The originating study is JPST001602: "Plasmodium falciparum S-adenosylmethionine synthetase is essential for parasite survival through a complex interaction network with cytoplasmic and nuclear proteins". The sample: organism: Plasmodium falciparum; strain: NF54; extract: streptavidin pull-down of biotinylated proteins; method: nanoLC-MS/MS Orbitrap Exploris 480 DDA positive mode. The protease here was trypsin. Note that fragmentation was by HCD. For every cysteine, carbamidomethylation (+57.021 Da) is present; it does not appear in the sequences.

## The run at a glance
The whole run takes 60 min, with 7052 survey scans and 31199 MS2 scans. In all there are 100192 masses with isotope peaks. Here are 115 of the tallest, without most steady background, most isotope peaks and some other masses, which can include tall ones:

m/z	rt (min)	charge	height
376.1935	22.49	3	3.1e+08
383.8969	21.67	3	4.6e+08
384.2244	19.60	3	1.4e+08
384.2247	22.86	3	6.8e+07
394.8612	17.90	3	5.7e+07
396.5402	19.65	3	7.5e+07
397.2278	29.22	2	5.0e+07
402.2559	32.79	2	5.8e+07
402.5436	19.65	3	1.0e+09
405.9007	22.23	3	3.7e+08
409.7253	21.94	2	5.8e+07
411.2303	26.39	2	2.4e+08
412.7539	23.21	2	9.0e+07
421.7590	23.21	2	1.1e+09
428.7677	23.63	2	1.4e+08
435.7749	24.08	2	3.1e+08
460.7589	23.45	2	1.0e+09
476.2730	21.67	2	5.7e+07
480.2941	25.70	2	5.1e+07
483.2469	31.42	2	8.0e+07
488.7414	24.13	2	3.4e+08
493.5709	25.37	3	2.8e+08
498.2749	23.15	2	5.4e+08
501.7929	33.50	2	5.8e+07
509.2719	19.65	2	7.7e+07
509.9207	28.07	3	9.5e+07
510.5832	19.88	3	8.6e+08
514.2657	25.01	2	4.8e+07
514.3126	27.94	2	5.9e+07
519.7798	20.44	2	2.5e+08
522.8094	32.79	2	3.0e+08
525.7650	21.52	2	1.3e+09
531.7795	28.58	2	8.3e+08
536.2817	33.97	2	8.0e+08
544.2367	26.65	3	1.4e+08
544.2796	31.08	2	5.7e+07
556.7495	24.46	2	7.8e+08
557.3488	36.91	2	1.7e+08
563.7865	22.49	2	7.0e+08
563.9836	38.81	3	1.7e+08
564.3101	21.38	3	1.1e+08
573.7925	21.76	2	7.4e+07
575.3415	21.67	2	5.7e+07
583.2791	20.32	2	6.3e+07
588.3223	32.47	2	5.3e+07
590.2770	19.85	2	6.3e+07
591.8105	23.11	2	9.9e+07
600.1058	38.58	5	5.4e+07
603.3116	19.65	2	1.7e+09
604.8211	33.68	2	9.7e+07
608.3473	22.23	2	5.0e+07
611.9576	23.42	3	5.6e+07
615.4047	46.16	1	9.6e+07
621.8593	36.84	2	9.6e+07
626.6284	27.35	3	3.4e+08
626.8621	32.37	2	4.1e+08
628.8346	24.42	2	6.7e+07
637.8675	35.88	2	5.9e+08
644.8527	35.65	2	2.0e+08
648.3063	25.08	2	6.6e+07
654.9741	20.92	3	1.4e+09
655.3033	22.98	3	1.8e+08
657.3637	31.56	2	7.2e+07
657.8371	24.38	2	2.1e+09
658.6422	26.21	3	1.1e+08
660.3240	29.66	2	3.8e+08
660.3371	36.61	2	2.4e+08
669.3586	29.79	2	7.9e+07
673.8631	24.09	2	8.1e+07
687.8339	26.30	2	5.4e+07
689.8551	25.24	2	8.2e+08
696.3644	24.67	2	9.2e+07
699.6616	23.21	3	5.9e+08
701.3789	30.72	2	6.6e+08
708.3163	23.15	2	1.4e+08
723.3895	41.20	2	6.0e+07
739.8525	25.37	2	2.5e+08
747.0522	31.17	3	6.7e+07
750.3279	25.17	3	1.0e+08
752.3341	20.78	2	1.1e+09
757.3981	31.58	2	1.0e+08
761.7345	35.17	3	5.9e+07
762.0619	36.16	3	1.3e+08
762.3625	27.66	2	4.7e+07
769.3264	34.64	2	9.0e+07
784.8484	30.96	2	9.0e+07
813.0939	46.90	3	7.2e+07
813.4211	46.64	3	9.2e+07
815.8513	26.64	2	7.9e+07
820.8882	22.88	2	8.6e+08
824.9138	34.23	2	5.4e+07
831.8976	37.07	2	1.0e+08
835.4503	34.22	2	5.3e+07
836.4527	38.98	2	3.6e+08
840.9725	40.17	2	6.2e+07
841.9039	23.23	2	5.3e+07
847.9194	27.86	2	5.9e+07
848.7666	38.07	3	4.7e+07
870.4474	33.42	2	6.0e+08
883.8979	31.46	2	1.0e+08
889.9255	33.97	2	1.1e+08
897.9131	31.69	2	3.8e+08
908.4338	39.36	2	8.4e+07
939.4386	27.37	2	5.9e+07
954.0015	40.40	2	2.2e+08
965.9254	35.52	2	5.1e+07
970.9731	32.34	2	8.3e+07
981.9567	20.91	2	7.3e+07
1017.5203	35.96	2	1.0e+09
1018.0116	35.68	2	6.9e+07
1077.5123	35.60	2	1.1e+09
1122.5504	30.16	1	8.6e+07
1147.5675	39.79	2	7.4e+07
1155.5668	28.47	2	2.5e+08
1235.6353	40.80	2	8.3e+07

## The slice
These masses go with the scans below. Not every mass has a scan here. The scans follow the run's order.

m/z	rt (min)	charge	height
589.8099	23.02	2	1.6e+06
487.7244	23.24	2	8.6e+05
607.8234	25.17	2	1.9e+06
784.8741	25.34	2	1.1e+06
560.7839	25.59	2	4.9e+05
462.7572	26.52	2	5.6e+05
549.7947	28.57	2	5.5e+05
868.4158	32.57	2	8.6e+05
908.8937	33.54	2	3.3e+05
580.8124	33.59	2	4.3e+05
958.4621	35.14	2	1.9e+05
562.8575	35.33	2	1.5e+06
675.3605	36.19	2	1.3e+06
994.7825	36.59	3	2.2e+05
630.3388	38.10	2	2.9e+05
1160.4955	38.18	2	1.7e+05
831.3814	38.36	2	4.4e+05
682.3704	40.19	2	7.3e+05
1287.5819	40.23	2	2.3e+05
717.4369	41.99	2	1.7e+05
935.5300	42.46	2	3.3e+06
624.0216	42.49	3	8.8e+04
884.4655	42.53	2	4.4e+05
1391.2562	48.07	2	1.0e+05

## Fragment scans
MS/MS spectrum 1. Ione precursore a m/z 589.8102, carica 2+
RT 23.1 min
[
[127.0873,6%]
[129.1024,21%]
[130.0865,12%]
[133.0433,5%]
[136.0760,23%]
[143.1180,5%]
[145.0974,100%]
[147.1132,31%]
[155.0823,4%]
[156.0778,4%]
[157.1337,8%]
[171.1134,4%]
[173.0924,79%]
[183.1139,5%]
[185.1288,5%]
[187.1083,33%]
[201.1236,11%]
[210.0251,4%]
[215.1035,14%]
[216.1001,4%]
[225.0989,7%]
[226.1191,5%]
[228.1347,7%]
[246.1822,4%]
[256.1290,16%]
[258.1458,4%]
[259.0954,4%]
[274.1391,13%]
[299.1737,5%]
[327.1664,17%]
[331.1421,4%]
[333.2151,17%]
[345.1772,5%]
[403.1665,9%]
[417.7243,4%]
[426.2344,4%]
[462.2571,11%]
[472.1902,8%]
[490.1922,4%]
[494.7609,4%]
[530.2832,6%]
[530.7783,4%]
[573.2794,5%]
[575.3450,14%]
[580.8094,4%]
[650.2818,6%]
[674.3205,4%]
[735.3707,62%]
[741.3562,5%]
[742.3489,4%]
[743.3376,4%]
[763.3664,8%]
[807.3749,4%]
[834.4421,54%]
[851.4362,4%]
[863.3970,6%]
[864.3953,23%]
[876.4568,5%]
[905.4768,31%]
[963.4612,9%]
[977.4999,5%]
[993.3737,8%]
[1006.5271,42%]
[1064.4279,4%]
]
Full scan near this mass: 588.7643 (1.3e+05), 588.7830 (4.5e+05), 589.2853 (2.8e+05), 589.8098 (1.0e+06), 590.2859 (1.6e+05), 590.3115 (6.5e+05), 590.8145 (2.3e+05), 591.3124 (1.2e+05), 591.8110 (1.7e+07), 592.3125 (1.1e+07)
What each peak is: 147.1132 -> y1 +K; 246.1822 -> y2 +V; 333.2151 -> y3 +S; 462.2571 -> y4 +E; 575.3450 -> y5 +L; 735.3707 -> y6 +C; 834.4421 -> y7 +V; 417.7243 -> y7++; 905.4768 -> y8 +A; 1006.5271 -> y9 +T; 173.0924 -> b2 +TA; 274.1391 -> b3 +T; 345.1772 -> b4 +A; 129.1024 -> y1-H2O; 130.0865 -> y1-NH3; 494.7609 -> y9-H2O++; 530.2832 -> y10-H2O++; 155.0823 -> b2-H2O; 256.1290 -> b3-H2O; 327.1664 -> b4-H2O; 426.2344 -> b5-H2O; 145.0974 -> a2; 580.8094 -> precursor-H2O++; 143.1180 -> internal-AV-CO; 171.1134 -> internal-AV; 187.1083 -> internal-SV; 331.1421 -> internal-AVC; 403.1665 -> internal-CLE; 133.0433 -> imm. C(cam)
Proposed sequence: TATAVCLESVK (very strong)
Probable co-eluting peptide: DSTLIMEGEGK/2 at m/z 590.28, with 650.2818 -> y6; 763.3664 -> y7; 876.4568 -> y8; 977.4999 -> y9

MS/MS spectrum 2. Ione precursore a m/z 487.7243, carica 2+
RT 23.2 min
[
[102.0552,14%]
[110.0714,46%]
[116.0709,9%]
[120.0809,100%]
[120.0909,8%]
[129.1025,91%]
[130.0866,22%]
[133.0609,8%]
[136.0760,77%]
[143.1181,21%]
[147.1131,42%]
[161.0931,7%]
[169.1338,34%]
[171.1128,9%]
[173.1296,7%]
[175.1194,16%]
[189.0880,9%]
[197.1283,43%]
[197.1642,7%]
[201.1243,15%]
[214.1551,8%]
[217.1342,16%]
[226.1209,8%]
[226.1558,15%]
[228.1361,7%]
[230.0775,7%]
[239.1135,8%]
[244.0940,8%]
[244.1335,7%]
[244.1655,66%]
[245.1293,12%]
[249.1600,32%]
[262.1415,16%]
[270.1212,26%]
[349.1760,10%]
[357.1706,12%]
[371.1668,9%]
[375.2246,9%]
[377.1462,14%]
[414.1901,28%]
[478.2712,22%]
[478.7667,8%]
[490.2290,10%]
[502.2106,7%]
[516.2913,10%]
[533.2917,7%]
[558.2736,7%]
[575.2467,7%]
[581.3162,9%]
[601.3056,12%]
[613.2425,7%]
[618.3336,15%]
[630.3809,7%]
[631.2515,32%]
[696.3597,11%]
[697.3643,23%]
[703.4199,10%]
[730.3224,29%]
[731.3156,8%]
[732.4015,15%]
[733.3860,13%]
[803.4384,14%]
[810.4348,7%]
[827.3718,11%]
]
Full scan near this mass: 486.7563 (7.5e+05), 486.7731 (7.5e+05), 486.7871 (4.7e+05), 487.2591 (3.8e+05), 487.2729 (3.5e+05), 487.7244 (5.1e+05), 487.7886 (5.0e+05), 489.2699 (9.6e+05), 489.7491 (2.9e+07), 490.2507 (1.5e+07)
What each peak is: 133.0609 -> y1 +N; 270.1212 -> y2 +H; 371.1668 -> y3 +T; 502.2106 -> y4 +M; 631.2515 -> y5 +E; 730.3224 -> y6 +V; 827.3718 -> y7 +P; 414.1901 -> y7++; 245.1293 -> b2 +FP; 613.2425 -> y5-H2O; 217.1342 -> a2; 102.0552 -> imm. E; 110.0714 -> imm. H; 120.0809 -> imm. F
Proposed sequence: FPVEMTHN (very strong)

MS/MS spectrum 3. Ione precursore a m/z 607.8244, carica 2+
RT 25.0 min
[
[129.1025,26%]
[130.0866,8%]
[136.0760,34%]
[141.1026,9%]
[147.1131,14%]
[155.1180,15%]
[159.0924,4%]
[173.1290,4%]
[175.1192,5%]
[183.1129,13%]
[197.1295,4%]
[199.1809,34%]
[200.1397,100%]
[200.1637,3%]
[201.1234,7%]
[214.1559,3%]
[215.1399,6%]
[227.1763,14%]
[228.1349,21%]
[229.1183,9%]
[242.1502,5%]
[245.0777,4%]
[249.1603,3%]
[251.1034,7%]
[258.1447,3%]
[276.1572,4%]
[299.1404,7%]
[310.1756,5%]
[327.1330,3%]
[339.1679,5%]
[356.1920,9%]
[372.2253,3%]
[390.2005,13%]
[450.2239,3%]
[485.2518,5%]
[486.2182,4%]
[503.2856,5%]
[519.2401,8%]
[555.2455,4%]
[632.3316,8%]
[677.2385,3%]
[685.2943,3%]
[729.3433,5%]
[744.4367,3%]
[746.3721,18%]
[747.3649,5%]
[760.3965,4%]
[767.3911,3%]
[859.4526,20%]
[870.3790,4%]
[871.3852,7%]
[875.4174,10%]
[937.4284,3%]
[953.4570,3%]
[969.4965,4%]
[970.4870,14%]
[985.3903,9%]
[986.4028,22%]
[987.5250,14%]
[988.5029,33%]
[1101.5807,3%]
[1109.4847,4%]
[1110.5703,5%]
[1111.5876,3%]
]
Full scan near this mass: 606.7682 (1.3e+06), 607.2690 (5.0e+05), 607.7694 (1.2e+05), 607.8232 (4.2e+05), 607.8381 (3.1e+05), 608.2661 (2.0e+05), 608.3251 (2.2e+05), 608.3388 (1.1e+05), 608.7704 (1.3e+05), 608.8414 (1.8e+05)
What each peak is: 147.1131 -> y1 +K; 276.1572 -> y2 +E; 390.2005 -> y3 +N; 519.2401 -> y4 +E; 632.3316 -> y5 +L; 746.3721 -> y6 +N; 859.4526 -> y7 +I; 987.5250 -> y8 +Q; 228.1349 -> b2 +NI; 356.1920 -> b3 +Q; 129.1025 -> y1-H2O; 130.0866 -> y1-NH3; 258.1447 -> y2-H2O; 729.3433 -> y6-NH3; 969.4965 -> y8-H2O; 970.4870 -> y8-NH3; 485.2518 -> y8-H2O++; 339.1679 -> b3-NH3; 200.1397 -> a2; 214.1559 -> internal-IQ-CO; 242.1502 -> internal-IQ; 486.2182 -> internal-LENE
Proposed sequence: NIQINLENEK (very strong)

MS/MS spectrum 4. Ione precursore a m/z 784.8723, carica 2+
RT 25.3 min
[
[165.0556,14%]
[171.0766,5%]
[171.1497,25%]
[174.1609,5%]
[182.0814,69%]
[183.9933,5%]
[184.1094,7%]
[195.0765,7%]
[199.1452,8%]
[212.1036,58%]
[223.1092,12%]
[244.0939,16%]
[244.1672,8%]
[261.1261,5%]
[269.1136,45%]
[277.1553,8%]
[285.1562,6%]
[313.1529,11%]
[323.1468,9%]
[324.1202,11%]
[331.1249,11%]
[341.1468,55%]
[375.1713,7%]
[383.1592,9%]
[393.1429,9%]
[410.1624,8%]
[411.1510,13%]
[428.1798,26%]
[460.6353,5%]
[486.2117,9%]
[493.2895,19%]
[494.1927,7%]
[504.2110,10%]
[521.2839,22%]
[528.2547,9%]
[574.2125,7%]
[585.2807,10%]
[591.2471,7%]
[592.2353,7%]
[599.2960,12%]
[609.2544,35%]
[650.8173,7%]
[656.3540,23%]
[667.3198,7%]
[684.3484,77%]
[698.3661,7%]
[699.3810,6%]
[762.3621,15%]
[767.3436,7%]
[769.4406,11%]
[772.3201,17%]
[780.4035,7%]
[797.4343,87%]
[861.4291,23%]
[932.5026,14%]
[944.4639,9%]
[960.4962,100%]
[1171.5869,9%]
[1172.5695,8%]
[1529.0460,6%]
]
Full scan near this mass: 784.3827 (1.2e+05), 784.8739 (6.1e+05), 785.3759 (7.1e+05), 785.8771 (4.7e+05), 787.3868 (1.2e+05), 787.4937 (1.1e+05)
What each peak is: 182.0814 -> y1 +Y; 269.1136 -> y2 +S; 609.2544 -> y5 +PNE; 772.3201 -> y6 +Y; 199.1452 -> b2 +VV; 521.2839 -> b5 +ANH; 684.3484 -> b6 +Y; 797.4343 -> b7 +I; 960.4962 -> b8 +Y; 1171.5869 -> b10 +PN; 650.8173 -> b11++ +E; 494.1927 -> y4-H2O; 591.2471 -> y5-H2O; 592.2353 -> y5-NH3; 667.3198 -> b6-NH3; 780.4035 -> b7-NH3; 171.1497 -> a2; 493.2895 -> a5; 656.3540 -> a6; 769.4406 -> a7; 932.5026 -> a8; 184.1094 -> internal-PN-CO; 212.1036 -> internal-PN; 244.0939 -> internal-NE; 261.1261 -> internal-YP; 277.1553 -> internal-YI; 285.1562 -> internal-VAN; 323.1468 -> internal-ANH; 331.1249 -> internal-NES; 341.1468 -> internal-PNE; 428.1798 -> internal-PNES; 486.2117 -> internal-ANHY; 504.2110 -> internal-YPNE; 528.2547 -> internal-NHYI
Proposed sequence: VVANHYIYPNESY (very strong)

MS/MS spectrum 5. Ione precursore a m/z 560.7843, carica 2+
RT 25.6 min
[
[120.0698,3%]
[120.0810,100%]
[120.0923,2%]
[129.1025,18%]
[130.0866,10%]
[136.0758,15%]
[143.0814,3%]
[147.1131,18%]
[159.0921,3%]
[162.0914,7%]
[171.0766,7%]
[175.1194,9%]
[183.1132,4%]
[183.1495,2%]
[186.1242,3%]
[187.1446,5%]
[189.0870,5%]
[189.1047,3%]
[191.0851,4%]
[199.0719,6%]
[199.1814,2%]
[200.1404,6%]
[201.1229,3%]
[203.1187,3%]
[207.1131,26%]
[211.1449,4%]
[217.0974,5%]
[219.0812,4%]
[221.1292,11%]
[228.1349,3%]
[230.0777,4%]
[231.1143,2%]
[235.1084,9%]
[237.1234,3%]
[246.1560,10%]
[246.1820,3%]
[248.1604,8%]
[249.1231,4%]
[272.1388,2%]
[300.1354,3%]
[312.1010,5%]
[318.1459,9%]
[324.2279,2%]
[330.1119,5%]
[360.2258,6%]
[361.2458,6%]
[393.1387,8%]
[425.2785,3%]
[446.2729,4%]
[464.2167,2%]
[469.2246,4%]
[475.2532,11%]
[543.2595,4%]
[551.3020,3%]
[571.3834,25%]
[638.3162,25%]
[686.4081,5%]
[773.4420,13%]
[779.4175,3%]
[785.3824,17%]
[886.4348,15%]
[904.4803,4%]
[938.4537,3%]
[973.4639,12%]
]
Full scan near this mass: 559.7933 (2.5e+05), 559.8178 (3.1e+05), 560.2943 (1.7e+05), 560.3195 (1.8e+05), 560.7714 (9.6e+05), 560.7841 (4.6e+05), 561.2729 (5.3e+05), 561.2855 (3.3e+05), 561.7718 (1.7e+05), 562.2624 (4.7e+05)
What each peak is: 147.1131 -> y1 +K; 248.1604 -> y2 +T; 361.2458 -> y3 +L; 571.3834 -> y5 +PL; 686.4081 -> y6 +D; 773.4420 -> y7 +S; 904.4803 -> y8 +M; 129.1025 -> y1-H2O; 130.0866 -> y1-NH3; 199.0719 -> b2-H2O; 330.1119 -> b3-H2O; 189.0870 -> a2
Proposed sequence: ESMSDPLLTK (very strong)
Probable co-eluting peptide: FSTFYDNVK/2 at m/z 560.77, with 235.1084 -> b2; 246.1820 -> y2; 360.2258 -> y3; 475.2532 -> y4; 638.3162 -> y5; 785.3824 -> y6; 886.4348 -> y7; 973.4639 -> y8

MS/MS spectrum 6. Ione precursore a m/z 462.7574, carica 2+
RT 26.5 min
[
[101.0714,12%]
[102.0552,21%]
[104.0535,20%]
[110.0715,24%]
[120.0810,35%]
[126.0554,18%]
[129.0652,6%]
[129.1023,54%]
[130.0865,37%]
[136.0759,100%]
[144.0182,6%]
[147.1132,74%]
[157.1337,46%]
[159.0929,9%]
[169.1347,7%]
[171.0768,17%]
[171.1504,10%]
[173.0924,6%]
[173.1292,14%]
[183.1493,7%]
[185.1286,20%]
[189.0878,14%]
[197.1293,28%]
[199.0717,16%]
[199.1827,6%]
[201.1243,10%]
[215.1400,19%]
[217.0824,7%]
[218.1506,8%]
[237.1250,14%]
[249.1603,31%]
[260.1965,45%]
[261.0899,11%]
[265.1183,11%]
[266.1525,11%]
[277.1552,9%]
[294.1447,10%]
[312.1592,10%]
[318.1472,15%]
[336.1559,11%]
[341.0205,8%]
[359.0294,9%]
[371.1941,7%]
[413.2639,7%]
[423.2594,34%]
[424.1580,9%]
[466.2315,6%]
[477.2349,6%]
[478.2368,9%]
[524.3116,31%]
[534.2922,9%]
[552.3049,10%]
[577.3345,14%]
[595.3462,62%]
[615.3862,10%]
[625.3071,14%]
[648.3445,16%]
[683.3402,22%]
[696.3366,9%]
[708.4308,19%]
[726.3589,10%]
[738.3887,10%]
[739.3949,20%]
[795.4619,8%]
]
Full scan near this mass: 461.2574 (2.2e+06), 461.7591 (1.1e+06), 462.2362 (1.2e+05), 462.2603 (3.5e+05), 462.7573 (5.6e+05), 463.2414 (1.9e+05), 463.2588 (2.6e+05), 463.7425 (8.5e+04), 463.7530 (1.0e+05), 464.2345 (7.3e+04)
What each peak is: 147.1132 -> y1 +K; 260.1965 -> y2 +L; 423.2594 -> y3 +Y; 524.3116 -> y4 +T; 595.3462 -> y5 +A; 708.4308 -> y6 +L; 795.4619 -> y7 +S; 217.0824 -> b2 +ES; 129.1023 -> y1-H2O; 130.0865 -> y1-NH3; 577.3345 -> y5-H2O; 199.0717 -> b2-H2O; 312.1592 -> b3-H2O; 102.0552 -> a1; 189.0878 -> a2; 157.1337 -> internal-LA-CO; 173.0924 -> internal-AT; 173.1292 -> internal-SL-CO; 185.1286 -> internal-LA; 201.1243 -> internal-SL; 237.1250 -> internal-TY-CO; 249.1603 -> internal-YL-CO; 265.1183 -> internal-TY; 277.1552 -> internal-YL; 318.1472 -> internal-ATY-H2O; 336.1559 -> internal-ATY; 136.0759 -> imm. Y
Proposed sequence: ESLATYLK (very strong)

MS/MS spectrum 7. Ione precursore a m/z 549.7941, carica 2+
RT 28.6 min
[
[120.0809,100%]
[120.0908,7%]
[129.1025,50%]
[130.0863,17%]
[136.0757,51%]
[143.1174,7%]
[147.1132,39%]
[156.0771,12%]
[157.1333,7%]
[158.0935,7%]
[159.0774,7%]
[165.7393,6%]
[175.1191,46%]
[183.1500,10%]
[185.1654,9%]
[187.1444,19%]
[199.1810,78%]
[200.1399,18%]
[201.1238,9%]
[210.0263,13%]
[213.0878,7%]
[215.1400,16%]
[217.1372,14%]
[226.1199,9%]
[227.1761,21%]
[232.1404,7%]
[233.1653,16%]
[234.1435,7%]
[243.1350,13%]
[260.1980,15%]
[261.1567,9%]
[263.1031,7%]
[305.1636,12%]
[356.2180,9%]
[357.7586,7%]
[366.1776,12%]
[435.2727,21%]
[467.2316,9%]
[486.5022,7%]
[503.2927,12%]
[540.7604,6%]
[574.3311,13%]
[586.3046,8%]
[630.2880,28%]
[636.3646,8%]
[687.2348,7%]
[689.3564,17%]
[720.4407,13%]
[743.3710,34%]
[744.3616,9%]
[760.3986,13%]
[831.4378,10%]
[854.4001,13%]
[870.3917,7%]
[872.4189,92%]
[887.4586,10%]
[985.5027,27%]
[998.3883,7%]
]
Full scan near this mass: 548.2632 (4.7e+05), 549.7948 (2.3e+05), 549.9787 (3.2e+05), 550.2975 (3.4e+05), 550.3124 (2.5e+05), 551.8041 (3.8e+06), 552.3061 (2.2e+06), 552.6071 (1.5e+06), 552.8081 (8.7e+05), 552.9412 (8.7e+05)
What each peak is: 175.1191 -> y1 +R; 467.2316 -> y3 +YE; 630.2880 -> y4 +Y; 743.3710 -> y5 +L; 872.4189 -> y6 +E; 985.5027 -> y7 +I; 227.1761 -> b2 +II; 356.2180 -> b3 +E; 158.0935 -> y1-NH3; 854.4001 -> y6-H2O; 199.1810 -> a2; 136.0757 -> imm. Y
Proposed sequence: IIELYYER (strong)

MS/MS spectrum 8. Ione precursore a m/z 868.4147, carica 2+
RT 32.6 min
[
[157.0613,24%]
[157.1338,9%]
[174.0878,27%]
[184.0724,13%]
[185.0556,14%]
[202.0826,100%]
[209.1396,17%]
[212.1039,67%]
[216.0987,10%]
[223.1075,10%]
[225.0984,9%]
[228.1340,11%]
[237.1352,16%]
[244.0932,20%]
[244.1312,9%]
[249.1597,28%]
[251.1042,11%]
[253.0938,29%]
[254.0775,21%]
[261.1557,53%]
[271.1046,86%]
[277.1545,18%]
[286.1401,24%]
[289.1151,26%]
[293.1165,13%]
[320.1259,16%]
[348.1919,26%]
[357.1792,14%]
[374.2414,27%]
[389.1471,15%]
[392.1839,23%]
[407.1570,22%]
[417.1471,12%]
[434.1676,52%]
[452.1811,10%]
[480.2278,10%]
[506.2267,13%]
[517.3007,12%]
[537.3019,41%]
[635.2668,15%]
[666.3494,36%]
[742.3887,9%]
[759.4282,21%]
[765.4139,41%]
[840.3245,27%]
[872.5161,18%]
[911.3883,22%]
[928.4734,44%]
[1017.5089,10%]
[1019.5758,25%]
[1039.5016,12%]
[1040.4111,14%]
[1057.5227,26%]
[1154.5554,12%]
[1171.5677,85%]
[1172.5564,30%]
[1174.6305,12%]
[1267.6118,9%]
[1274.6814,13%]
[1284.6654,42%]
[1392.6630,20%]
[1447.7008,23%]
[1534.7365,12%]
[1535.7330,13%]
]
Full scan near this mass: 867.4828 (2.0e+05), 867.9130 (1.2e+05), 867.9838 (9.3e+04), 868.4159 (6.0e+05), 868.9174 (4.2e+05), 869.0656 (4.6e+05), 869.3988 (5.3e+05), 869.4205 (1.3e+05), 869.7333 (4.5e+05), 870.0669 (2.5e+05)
What each peak is: 261.1557 -> y2 +NK; 374.2414 -> y3 +L; 537.3019 -> y4 +Y; 666.3494 -> y5 +E; 765.4139 -> y6 +V; 928.4734 -> y7 +Y; 1057.5227 -> y8 +E; 1171.5677 -> y9 +N; 1284.6654 -> y10 +I; 1447.7008 -> y11 +Y; 1534.7365 -> y12 +S; 202.0826 -> b2 +NS; 289.1151 -> b3 +S; 452.1811 -> b4 +Y; 244.1312 -> y2-NH3; 1039.5016 -> y8-H2O; 1154.5554 -> y9-NH3; 1267.6118 -> y10-NH3; 184.0724 -> b2-H2O; 185.0556 -> b2-NH3; 271.1046 -> b3-H2O; 434.1676 -> b4-H2O; 174.0878 -> a2; 216.0987 -> internal-NE-CO; 223.1075 -> internal-SY-CO; 228.1340 -> internal-IN; 244.0932 -> internal-NE; 249.1597 -> internal-YI-CO; 251.1042 -> internal-SY; 277.1545 -> internal-YI; 293.1165 -> internal-EY; 357.1792 -> internal-INE; 389.1471 -> internal-NEY-H2O; 392.1839 -> internal-EYV; 407.1570 -> internal-NEY; 506.2267 -> internal-NEYV; 1535.7330 -> y12 isotope
Proposed sequence: NSSYINEYVEYLNK (very strong)
Probable co-eluting peptide: HVDQMNDAESEDNTFLELQLEK/3 at m/z 869.07, with 237.1352 -> b2; 517.3007 -> y4; 759.4282 -> y6; 872.5161 -> y7; 1019.5758 -> y8; 1040.4111 -> b9

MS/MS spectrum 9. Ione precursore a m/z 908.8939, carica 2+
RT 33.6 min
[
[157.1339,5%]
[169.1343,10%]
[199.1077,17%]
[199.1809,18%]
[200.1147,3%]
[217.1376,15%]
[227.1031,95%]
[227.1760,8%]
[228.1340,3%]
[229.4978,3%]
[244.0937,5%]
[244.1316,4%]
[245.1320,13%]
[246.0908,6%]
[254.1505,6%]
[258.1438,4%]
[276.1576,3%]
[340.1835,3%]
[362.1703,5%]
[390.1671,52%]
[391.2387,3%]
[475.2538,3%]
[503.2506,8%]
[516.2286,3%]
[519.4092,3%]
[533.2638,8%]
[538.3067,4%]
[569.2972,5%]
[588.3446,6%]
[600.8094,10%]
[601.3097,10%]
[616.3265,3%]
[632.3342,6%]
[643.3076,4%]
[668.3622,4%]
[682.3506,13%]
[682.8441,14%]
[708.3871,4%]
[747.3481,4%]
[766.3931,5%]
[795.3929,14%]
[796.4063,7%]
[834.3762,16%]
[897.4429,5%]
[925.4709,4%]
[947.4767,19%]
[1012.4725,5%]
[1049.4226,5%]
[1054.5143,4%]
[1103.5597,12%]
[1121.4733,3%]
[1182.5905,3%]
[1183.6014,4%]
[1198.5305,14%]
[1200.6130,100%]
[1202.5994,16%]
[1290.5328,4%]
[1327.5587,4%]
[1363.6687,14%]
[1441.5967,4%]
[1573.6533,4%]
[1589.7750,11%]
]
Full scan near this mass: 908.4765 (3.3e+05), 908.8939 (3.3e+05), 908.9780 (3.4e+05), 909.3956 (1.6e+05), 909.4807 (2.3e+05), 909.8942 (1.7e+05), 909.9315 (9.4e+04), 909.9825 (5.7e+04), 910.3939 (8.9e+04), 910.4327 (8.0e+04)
What each peak is: 391.2387 -> y3 +MIK; 538.3067 -> y4 +F; 766.3931 -> y6 +NN; 897.4429 -> y7 +M; 1012.4725 -> y8 +D; 1198.5305 -> y10 +GE; 1327.5587 -> y11 +E; 1441.5967 -> y12 +N; 245.1320 -> b2 +LM; 217.1376 -> a2
Proposed sequence: LMMNEGEDMNNFMIK (strong)
Probable co-eluting peptide: LLPEYPGVLSDVQEEK/2 at m/z 908.48, with 227.1760 -> b2; 276.1576 -> y2; 747.3481 -> y6; 1103.5597 -> y10; 1200.6130 -> y11; 1363.6687 -> y12; 1589.7750 -> y14

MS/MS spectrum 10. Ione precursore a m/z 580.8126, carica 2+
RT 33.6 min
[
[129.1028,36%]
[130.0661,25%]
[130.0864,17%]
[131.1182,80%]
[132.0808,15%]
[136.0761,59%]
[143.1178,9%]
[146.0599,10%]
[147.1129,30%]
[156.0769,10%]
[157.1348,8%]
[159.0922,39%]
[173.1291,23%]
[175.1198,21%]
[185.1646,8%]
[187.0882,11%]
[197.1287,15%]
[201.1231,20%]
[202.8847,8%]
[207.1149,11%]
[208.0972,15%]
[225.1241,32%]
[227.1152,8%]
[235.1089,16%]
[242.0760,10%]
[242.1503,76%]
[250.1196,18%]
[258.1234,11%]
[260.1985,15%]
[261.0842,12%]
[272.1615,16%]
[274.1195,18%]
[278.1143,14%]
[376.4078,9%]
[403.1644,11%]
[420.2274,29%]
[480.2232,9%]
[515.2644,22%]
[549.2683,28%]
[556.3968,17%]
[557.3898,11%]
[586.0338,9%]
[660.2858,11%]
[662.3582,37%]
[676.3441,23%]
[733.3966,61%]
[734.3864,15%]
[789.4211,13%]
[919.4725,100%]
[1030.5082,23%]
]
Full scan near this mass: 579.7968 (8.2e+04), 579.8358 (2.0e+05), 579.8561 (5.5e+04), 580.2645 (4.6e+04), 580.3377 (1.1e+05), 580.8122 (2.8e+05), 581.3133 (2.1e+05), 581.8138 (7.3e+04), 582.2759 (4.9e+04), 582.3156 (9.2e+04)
What each peak is: 147.1129 -> y1 +K; 260.1985 -> y2 +L; 420.2274 -> y3 +C; 549.2683 -> y4 +E; 662.3582 -> y5 +L; 733.3966 -> y6 +A; 919.4725 -> y7 +W; 242.1503 -> b2 +LQ; 129.1028 -> y1-H2O; 130.0864 -> y1-NH3; 1030.5082 -> y8-NH3; 515.2644 -> y8-H2O++; 225.1241 -> b2-NH3; 258.1234 -> internal-WA; 403.1644 -> internal-LEC; 159.0922 -> imm. W
Proposed sequence: LQWALECLK (very strong)

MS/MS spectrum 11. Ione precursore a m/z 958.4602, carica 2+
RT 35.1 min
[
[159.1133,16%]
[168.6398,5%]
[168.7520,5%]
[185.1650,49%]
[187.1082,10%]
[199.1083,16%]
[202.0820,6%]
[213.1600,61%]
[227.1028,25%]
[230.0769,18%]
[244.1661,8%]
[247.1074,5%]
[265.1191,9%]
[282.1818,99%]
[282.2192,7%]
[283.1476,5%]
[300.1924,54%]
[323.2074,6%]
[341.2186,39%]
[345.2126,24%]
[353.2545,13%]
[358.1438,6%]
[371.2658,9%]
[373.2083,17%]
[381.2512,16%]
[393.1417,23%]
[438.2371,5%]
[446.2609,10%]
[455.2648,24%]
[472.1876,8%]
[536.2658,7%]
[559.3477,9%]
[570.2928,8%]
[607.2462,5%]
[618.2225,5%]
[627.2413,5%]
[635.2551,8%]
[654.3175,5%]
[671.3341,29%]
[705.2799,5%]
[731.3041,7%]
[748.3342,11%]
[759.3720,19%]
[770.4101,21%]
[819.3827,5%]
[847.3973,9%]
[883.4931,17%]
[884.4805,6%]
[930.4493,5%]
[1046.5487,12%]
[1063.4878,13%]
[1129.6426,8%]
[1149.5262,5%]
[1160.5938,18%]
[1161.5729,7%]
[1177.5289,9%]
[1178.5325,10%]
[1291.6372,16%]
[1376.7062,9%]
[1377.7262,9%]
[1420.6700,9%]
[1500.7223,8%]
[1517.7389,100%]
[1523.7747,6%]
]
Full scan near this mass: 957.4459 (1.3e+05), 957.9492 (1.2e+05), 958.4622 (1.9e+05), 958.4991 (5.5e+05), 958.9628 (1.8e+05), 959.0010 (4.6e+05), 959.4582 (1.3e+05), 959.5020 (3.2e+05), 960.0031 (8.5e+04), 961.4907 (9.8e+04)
What each peak is: 345.2126 -> y3 +PTK; 446.2609 -> y4 +T; 559.3477 -> y5 +L; 1129.6426 -> y11; 1376.7062 -> y13 +SC; 1523.7747 -> y14 +F; 230.0769 -> b2 +ND; 393.1417 -> b3 +Y; 627.2413 -> b5 +FS; 202.0820 -> a2
Proposed sequence: NDYFSCSADALILTPTK (strong)
Probable co-eluting peptide: LVSVPEMNYLVTDNPPK/2 at m/z 958.50, with 213.1600 -> b2; 244.1661 -> y2; 300.1924 -> b3; 341.2186 -> y3; 671.3341 -> y6; 883.4931 -> y8; 1046.5487 -> y9; 1160.5938 -> y10; 1291.6372 -> y11; 1420.6700 -> y12

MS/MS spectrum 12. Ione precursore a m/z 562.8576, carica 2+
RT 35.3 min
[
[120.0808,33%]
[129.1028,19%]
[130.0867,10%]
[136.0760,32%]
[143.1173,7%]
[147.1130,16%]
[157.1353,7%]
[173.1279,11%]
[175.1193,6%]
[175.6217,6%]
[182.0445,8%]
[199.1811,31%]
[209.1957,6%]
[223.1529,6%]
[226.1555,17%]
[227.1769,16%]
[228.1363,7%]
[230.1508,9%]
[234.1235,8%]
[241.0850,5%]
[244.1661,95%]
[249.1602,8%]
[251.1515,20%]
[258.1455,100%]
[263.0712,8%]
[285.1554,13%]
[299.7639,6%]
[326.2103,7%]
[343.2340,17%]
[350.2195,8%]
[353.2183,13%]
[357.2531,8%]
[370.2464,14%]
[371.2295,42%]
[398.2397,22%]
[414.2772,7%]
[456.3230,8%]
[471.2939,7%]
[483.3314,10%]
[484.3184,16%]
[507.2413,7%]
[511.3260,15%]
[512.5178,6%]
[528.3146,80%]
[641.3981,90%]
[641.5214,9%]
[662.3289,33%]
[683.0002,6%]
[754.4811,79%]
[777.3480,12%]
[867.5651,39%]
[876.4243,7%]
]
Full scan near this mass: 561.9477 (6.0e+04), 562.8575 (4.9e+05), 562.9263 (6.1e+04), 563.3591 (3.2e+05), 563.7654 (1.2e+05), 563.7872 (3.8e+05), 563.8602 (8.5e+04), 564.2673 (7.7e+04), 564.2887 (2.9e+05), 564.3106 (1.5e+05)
What each peak is: 147.1130 -> y1 +K; 244.1661 -> y2 +P; 357.2531 -> y3 +L; 471.2939 -> y5 +GG; 528.3146 -> y6 +G; 641.3981 -> y7 +L; 754.4811 -> y8 +I; 867.5651 -> y9 +I; 258.1455 -> b3 +SGI; 371.2295 -> b4 +I; 484.3184 -> b5 +I; 129.1028 -> y1-H2O; 130.0867 -> y1-NH3; 226.1555 -> y2-H2O; 353.2183 -> b4-H2O; 230.1508 -> a3; 343.2340 -> a4; 199.1811 -> internal-II-CO; 227.1769 -> internal-II; 228.1363 -> internal-LGG; 285.1554 -> internal-LGGG
Proposed sequence: SGIIILGGGLPK (very strong)

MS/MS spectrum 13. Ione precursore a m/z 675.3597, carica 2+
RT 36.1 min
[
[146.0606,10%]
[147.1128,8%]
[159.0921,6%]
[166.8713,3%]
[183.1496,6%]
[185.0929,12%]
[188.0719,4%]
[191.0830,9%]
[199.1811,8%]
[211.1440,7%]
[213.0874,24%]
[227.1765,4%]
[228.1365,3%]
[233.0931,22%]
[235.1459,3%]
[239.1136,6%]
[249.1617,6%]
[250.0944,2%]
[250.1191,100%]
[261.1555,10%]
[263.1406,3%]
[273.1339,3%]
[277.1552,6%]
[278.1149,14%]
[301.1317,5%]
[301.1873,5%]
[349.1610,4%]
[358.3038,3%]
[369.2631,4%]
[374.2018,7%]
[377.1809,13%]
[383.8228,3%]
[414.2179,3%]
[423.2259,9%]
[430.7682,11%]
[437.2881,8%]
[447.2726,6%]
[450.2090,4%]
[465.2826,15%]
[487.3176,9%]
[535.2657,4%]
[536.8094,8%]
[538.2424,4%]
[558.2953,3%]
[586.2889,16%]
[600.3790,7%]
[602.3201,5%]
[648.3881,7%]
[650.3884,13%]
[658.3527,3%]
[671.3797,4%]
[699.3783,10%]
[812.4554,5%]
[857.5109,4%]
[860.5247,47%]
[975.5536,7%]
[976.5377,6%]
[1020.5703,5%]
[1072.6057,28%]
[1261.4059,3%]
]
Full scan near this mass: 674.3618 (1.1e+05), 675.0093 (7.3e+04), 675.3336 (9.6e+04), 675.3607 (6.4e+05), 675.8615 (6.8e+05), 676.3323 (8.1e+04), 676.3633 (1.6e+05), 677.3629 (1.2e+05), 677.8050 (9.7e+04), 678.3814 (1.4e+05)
What each peak is: 147.1128 -> y1 +K; 261.1555 -> y2 +N; 487.3176 -> y4 +IL; 650.3884 -> y5 +Y; 860.5247 -> y7 +PL; 430.7682 -> y7++; 975.5536 -> y8 +D; 1072.6057 -> y9 +P; 536.8094 -> y9++; 278.1149 -> b2 +NY; 250.1191 -> a2; 183.1496 -> internal-PL-CO; 185.0929 -> internal-PD-CO; 199.1811 -> internal-IL-CO; 211.1440 -> internal-PL; 213.0874 -> internal-PD; 227.1765 -> internal-IL; 228.1365 -> internal-LN; 249.1617 -> internal-LY-CO; 277.1552 -> internal-LY; 423.2259 -> internal-PDPL; 586.2889 -> internal-PDPLY; 600.3790 -> internal-PLYIL
Proposed sequence: NYPDPLYILNK (very strong)

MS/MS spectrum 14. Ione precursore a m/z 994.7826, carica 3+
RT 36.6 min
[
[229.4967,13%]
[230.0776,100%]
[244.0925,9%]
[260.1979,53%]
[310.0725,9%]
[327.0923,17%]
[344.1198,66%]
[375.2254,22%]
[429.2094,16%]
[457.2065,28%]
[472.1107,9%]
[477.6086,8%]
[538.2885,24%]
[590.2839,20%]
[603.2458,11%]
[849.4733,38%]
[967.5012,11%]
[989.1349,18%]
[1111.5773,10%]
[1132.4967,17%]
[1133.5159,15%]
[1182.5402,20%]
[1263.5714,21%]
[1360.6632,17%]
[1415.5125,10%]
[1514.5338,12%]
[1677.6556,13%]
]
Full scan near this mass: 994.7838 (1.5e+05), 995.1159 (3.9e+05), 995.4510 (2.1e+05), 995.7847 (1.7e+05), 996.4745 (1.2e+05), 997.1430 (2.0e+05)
What each peak is: 260.1979 -> y2 +IK; 375.2254 -> y3 +D; 538.2885 -> y4 +Y; 849.4733 -> y7 +PTL; 1132.4967 -> y18++; 1263.5714 -> y20++ +YV; 230.0776 -> b2 +ND; 344.1198 -> b3 +N; 457.2065 -> b4 +I; 327.0923 -> b3-NH3; 603.2458 -> b5-NH3; 429.2094 -> a4; 590.2839 -> internal-PTLYD
Proposed sequence: NDNIYVMDNYDHQSYNFPTLYDIK (strong)

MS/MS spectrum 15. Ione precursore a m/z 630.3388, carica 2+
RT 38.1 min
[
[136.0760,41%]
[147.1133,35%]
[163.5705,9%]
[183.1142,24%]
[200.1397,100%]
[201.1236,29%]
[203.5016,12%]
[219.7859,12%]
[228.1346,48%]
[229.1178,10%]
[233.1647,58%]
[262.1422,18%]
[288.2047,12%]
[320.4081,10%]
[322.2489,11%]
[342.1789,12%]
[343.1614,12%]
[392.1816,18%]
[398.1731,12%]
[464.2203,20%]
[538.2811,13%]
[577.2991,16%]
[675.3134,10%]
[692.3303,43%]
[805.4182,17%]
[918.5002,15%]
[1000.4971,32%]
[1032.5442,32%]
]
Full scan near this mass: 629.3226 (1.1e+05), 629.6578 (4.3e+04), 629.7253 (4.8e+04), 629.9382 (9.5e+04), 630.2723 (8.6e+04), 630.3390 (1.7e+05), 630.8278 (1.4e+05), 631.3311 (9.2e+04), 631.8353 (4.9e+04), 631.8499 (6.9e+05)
What each peak is: 147.1133 -> y1 +K; 262.1422 -> y2 +D; 464.2203 -> y4 +AM; 577.2991 -> y5 +L; 692.3303 -> y6 +D; 805.4182 -> y7 +I; 918.5002 -> y8 +L; 1032.5442 -> y9 +N; 228.1346 -> b2 +NL; 342.1789 -> b3 +N; 675.3134 -> y6-NH3; 200.1397 -> a2; 201.1236 -> internal-ID-CO; 229.1178 -> internal-ID
Proposed sequence: NLNLIDLAMDK (very strong)

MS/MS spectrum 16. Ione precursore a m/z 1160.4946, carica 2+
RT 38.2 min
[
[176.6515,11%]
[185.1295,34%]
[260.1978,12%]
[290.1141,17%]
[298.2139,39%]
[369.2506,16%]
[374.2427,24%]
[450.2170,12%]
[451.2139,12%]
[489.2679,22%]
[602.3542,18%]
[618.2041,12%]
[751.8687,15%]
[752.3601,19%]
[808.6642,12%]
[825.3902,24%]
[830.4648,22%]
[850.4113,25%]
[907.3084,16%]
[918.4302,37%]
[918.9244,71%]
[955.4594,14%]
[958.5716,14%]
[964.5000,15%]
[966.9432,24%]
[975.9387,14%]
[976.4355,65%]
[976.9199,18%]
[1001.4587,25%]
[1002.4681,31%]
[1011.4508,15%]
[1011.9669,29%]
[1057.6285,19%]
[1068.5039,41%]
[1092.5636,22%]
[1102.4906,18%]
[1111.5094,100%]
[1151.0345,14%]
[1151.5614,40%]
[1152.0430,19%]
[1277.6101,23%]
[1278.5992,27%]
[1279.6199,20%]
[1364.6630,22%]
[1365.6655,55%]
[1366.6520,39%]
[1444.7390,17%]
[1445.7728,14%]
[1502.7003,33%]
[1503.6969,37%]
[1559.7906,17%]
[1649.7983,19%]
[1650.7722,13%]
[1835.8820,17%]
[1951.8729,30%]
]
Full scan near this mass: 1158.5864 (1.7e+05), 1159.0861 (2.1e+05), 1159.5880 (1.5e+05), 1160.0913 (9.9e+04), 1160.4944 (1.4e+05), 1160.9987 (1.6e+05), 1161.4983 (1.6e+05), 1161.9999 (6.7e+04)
What each peak is: none made
Proposed sequence: no reliable match

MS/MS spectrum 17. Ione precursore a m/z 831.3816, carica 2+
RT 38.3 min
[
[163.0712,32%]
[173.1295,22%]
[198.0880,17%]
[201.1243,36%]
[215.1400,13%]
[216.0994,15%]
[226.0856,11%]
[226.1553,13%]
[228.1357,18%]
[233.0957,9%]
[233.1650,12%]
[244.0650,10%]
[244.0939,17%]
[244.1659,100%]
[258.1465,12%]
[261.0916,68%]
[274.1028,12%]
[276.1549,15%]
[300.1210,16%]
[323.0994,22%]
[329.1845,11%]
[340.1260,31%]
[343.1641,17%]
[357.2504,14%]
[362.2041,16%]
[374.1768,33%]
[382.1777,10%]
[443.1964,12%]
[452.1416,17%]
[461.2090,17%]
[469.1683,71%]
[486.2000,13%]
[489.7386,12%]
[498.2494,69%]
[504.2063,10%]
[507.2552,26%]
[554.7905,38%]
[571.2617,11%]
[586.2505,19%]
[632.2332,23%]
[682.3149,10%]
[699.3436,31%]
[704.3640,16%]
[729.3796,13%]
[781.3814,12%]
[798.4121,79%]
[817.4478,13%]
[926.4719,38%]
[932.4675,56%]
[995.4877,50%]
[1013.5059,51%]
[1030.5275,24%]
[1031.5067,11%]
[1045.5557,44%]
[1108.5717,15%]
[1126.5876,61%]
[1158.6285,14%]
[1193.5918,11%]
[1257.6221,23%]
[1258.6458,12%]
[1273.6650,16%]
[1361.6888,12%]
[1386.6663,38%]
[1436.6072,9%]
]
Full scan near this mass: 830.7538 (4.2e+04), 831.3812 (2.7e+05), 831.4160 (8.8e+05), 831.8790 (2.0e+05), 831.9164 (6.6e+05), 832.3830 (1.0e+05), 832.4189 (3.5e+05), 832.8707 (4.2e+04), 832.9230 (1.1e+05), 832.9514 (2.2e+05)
What each peak is: 244.1659 -> y2 +PK; 357.2504 -> y3 +I; 1030.5275 -> y8; 1193.5918 -> y9 +Y; 226.0856 -> b2 +[-17.0265]-QN; 340.1260 -> b3 +N; 469.1683 -> b4 +E; 632.2332 -> b5 +Y; 226.1553 -> y2-H2O; 1013.5059 -> y8-NH3; 507.2552 -> y8-NH3++; 323.0994 -> b3-NH3; 452.1416 -> b4-NH3; 198.0880 -> a2; 382.1777 -> internal-SFF
Proposed sequence: [-17.0265]-QNNEYYESFFIPK (very strong)
Probable co-eluting peptide: KNNNDLVQSIMELSG/2 at m/z 831.42, with 163.0712 -> y2; 276.1549 -> y3; 699.3436 -> b6; 798.4121 -> b7; 926.4719 -> b8; 1126.5876 -> b10; 1257.6221 -> b11; 1386.6663 -> b12

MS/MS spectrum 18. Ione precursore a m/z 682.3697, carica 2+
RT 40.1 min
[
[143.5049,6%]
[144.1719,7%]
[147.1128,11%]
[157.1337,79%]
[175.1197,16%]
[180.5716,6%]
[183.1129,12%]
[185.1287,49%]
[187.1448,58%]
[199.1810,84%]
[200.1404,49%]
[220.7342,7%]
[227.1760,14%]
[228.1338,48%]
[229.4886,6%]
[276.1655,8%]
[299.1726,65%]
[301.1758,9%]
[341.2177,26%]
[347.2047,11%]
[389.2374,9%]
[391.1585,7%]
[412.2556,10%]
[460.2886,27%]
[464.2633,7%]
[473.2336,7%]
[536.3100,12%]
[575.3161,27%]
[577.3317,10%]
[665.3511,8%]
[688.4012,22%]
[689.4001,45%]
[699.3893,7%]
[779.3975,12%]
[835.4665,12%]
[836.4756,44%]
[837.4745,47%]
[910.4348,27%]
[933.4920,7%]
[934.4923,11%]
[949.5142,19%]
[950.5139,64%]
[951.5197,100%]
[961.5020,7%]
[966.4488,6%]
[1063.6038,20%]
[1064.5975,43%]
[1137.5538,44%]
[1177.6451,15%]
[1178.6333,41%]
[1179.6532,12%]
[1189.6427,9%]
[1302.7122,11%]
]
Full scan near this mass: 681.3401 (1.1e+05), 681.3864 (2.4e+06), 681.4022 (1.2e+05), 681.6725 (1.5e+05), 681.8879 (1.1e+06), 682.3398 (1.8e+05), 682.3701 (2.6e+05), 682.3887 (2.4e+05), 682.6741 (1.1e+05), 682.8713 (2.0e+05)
What each peak is: 147.1128 -> y1 +K; 389.2374 -> y3 +LE; 536.3100 -> y4 +F; 665.3511 -> y5 +E; 779.3975 -> y6 +N; 910.4348 -> y7 +M; 1137.5538 -> y9 +NL; 227.1760 -> b2 +II; 341.2177 -> b3 +N; 699.3893 -> b6 +LMN; 199.1810 -> a2
Proposed sequence: IINLMNEFLEK (very strong)
Probable co-eluting peptide: ALNLNFIDLATR/2 at m/z 680.89, with 175.1197 -> y1; 185.1287 -> b2; 276.1655 -> y2; 299.1726 -> b3; 347.2047 -> y3; 412.2556 -> b4; 460.2886 -> y4; 575.3161 -> y5; 688.4012 -> y6; 835.4665 -> y7; 949.5142 -> y8

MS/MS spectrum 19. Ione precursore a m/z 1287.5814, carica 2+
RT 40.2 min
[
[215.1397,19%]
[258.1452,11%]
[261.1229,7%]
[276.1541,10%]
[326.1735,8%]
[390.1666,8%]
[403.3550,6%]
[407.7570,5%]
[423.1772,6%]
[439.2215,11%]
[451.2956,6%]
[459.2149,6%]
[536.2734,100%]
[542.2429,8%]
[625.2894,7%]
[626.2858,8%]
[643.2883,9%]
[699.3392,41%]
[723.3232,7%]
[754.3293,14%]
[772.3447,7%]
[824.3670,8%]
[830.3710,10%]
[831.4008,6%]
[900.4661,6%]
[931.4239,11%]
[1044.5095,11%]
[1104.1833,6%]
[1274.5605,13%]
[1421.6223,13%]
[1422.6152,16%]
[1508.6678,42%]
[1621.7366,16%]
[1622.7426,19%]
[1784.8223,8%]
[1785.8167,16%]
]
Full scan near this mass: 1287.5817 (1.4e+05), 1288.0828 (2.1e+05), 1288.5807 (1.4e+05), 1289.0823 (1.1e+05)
What each peak is: 276.1541 -> y2 +EK; 439.2215 -> y3 +Y; 536.2734 -> y4 +P; 699.3392 -> y5 +Y; 830.3710 -> y6 +M; 931.4239 -> y7 +T; 1044.5095 -> y8 +L; 1274.5605 -> y10 +DD; 1421.6223 -> y11 +F; 1508.6678 -> y12 +S; 1621.7366 -> y13 +L; 1784.8223 -> y14 +Y; 459.2149 -> b4; 258.1452 -> y2-H2O; 326.1735 -> b3-H2O; 542.2429 -> b5-H2O; 643.2883 -> b6-H2O; 772.3447 -> b7-H2O; 215.1397 -> a2; 261.1229 -> internal-YP; 390.1666 -> internal-PYE; 1422.6152 -> y11 isotope; 1622.7426 -> y13 isotope; 1785.8167 -> y14 isotope
Proposed sequence: EITDTTEYLSFDDLTMYPYEK (very strong)

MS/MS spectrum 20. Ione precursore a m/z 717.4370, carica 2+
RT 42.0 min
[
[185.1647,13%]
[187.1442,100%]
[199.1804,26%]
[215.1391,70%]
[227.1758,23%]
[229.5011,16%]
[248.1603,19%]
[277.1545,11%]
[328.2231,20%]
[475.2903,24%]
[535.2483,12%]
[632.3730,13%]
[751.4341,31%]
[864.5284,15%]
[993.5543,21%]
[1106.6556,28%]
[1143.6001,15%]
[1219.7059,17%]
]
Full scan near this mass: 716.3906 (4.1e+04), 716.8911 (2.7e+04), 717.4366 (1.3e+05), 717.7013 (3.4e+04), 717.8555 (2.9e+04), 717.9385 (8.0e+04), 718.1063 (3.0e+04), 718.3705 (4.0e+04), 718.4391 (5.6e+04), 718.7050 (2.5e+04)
What each peak is: 248.1603 -> y2 +TK; 475.2903 -> y4 +VQ; 751.4341 -> y6 +YI; 864.5284 -> y7 +L; 993.5543 -> y8 +E; 1106.6556 -> y9 +L; 1219.7059 -> y10 +L; 215.1391 -> b2 +TL; 328.2231 -> b3 +L; 187.1442 -> a2; 199.1804 -> internal-LL-CO; 227.1758 -> internal-LL; 277.1545 -> internal-LY
Proposed sequence: TLLLELYIVQTK (very strong)

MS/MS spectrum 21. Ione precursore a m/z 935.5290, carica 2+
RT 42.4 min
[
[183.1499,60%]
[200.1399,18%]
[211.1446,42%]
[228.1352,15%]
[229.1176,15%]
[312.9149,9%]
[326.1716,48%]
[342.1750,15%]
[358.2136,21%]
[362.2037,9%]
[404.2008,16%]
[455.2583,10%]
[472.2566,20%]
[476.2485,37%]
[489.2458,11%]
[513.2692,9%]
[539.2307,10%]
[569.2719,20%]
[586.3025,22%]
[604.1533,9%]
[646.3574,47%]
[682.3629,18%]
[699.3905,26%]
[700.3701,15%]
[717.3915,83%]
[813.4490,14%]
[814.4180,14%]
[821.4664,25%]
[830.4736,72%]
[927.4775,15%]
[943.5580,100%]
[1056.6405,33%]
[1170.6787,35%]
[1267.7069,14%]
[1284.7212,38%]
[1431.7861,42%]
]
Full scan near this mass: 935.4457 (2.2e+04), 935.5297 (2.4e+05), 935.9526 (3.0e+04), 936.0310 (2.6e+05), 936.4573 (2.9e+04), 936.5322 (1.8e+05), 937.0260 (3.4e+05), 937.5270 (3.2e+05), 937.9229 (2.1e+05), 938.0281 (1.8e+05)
What each peak is: 362.2037 -> y3 +SQK; 476.2485 -> y4 +N; 646.3574 -> y6 +GI; 717.3915 -> y7 +A; 830.4736 -> y8 +I; 943.5580 -> y9 +I; 1056.6405 -> y10 +I; 1170.6787 -> y11 +N; 1284.7212 -> y12 +N; 1431.7861 -> y13 +F; 821.4664 -> y15++ +PL; 229.1176 -> b2 +ID; 326.1716 -> b3 +P; 700.3701 -> b6 +LFN; 814.4180 -> b7 +N; 927.4775 -> b8 +I; 699.3905 -> y7-H2O; 813.4490 -> y8-NH3; 1267.7069 -> y12-NH3; 682.3629 -> b6-H2O; 183.1499 -> internal-PL-CO; 200.1399 -> internal-NI-CO; 211.1446 -> internal-PL; 228.1352 -> internal-NI; 342.1750 -> internal-NNI; 358.2136 -> internal-PLF; 455.2583 -> internal-NNII; 472.2566 -> internal-PLFN; 489.2458 -> internal-LFNN; 586.3025 -> internal-PLFNN
Proposed sequence: IDPLFNNIIIAGINSQK (very strong)

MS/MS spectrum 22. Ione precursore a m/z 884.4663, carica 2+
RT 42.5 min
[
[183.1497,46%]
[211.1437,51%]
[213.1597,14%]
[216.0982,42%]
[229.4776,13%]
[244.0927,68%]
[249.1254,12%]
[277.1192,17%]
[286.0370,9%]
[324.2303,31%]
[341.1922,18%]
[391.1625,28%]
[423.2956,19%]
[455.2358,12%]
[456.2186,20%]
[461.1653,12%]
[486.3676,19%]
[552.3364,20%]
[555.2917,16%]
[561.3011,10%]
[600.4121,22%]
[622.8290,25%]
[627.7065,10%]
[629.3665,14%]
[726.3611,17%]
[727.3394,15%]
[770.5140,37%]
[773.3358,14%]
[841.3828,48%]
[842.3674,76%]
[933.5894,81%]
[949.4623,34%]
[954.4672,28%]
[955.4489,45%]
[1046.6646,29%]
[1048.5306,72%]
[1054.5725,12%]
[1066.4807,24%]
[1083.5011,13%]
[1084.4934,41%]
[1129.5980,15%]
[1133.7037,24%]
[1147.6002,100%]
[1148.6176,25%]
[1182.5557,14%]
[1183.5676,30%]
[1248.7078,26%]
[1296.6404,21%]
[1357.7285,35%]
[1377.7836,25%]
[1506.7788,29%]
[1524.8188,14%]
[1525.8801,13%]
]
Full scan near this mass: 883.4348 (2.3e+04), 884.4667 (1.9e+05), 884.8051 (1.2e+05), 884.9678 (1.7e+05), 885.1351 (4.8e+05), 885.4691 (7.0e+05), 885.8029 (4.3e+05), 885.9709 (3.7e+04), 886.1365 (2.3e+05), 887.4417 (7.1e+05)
What each peak is: 486.3676 -> y4; 600.4121 -> y5 +N; 770.5140 -> y7 +GI; 933.5894 -> y8 +Y; 1046.6646 -> y9 +I; 1133.7037 -> y10 +S; 1248.7078 -> y11 +D; 1377.7836 -> y12 +E; 1524.8188 -> y13 +F; 244.0927 -> b2 +NE; 391.1625 -> b3 +F; 216.0982 -> a2
Proposed sequence: NEFEDSIYGINLLIK (very strong)

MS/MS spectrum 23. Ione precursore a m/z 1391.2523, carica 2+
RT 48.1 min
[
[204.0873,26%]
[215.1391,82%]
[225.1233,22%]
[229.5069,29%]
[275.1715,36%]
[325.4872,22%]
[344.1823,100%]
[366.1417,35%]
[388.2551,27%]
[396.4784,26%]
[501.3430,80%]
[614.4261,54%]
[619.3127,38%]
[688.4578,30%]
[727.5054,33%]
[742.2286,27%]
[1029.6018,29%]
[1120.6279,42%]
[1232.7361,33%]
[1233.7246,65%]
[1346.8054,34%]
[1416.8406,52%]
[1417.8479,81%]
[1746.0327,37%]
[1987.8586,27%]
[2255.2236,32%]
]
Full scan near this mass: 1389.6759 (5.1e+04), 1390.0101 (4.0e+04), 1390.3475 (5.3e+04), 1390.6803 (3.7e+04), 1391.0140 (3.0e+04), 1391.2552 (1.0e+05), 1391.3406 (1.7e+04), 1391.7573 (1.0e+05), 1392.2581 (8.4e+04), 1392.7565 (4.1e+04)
What each peak is: 275.1715 -> y2 +QK; 388.2551 -> y3 +L; 501.3430 -> y4 +L; 614.4261 -> y5 +I; 727.5054 -> y6 +I; 1120.6279 -> y9 +DN[+0.9840]Y; 1233.7246 -> y10 +I; 1346.8054 -> y11 +I; 1417.8479 -> y12 +A; 1746.0327 -> y15 +SQI; 215.1391 -> b2 +TL; 344.1823 -> b3 +E
Proposed sequence: TLEIASNGYSSQIAIIDN[+0.9840]YIILLQK (strong)

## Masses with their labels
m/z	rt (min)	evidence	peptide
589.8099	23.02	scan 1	TATAVCLESVK
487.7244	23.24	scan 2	FPVEMTHN
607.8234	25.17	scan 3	NIQINLENEK
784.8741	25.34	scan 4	VVANHYIYPNESY
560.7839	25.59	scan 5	ESMSDPLLTK
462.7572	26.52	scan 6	ESLATYLK
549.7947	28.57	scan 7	IIELYYER
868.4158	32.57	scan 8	NSSYINEYVEYLNK
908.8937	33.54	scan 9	LMMNEGEDMNNFMIK
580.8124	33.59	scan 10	LQWALECLK
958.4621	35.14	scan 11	NDYFSCSADALILTPTK
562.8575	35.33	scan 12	SGIIILGGGLPK
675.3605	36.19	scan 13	NYPDPLYILNK
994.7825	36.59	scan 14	NDNIYVMDNYDHQSYNFPTLYDIK
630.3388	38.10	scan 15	NLNLIDLAMDK
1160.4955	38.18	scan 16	not assigned
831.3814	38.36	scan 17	[-17.0265]-QNNEYYESFFIPK
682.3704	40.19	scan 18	IINLMNEFLEK
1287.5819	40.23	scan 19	EITDTTEYLSFDDLTMYPYEK
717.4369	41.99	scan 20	TLLLELYIVQTK
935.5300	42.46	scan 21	IDPLFNNIIIAGINSQK
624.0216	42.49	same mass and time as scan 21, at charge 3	IDPLFNNIIIAGINSQK
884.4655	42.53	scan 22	NEFEDSIYGINLLIK
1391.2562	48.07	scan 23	TLEIASNGYSSQIAIIDN[+0.9840]YIILLQK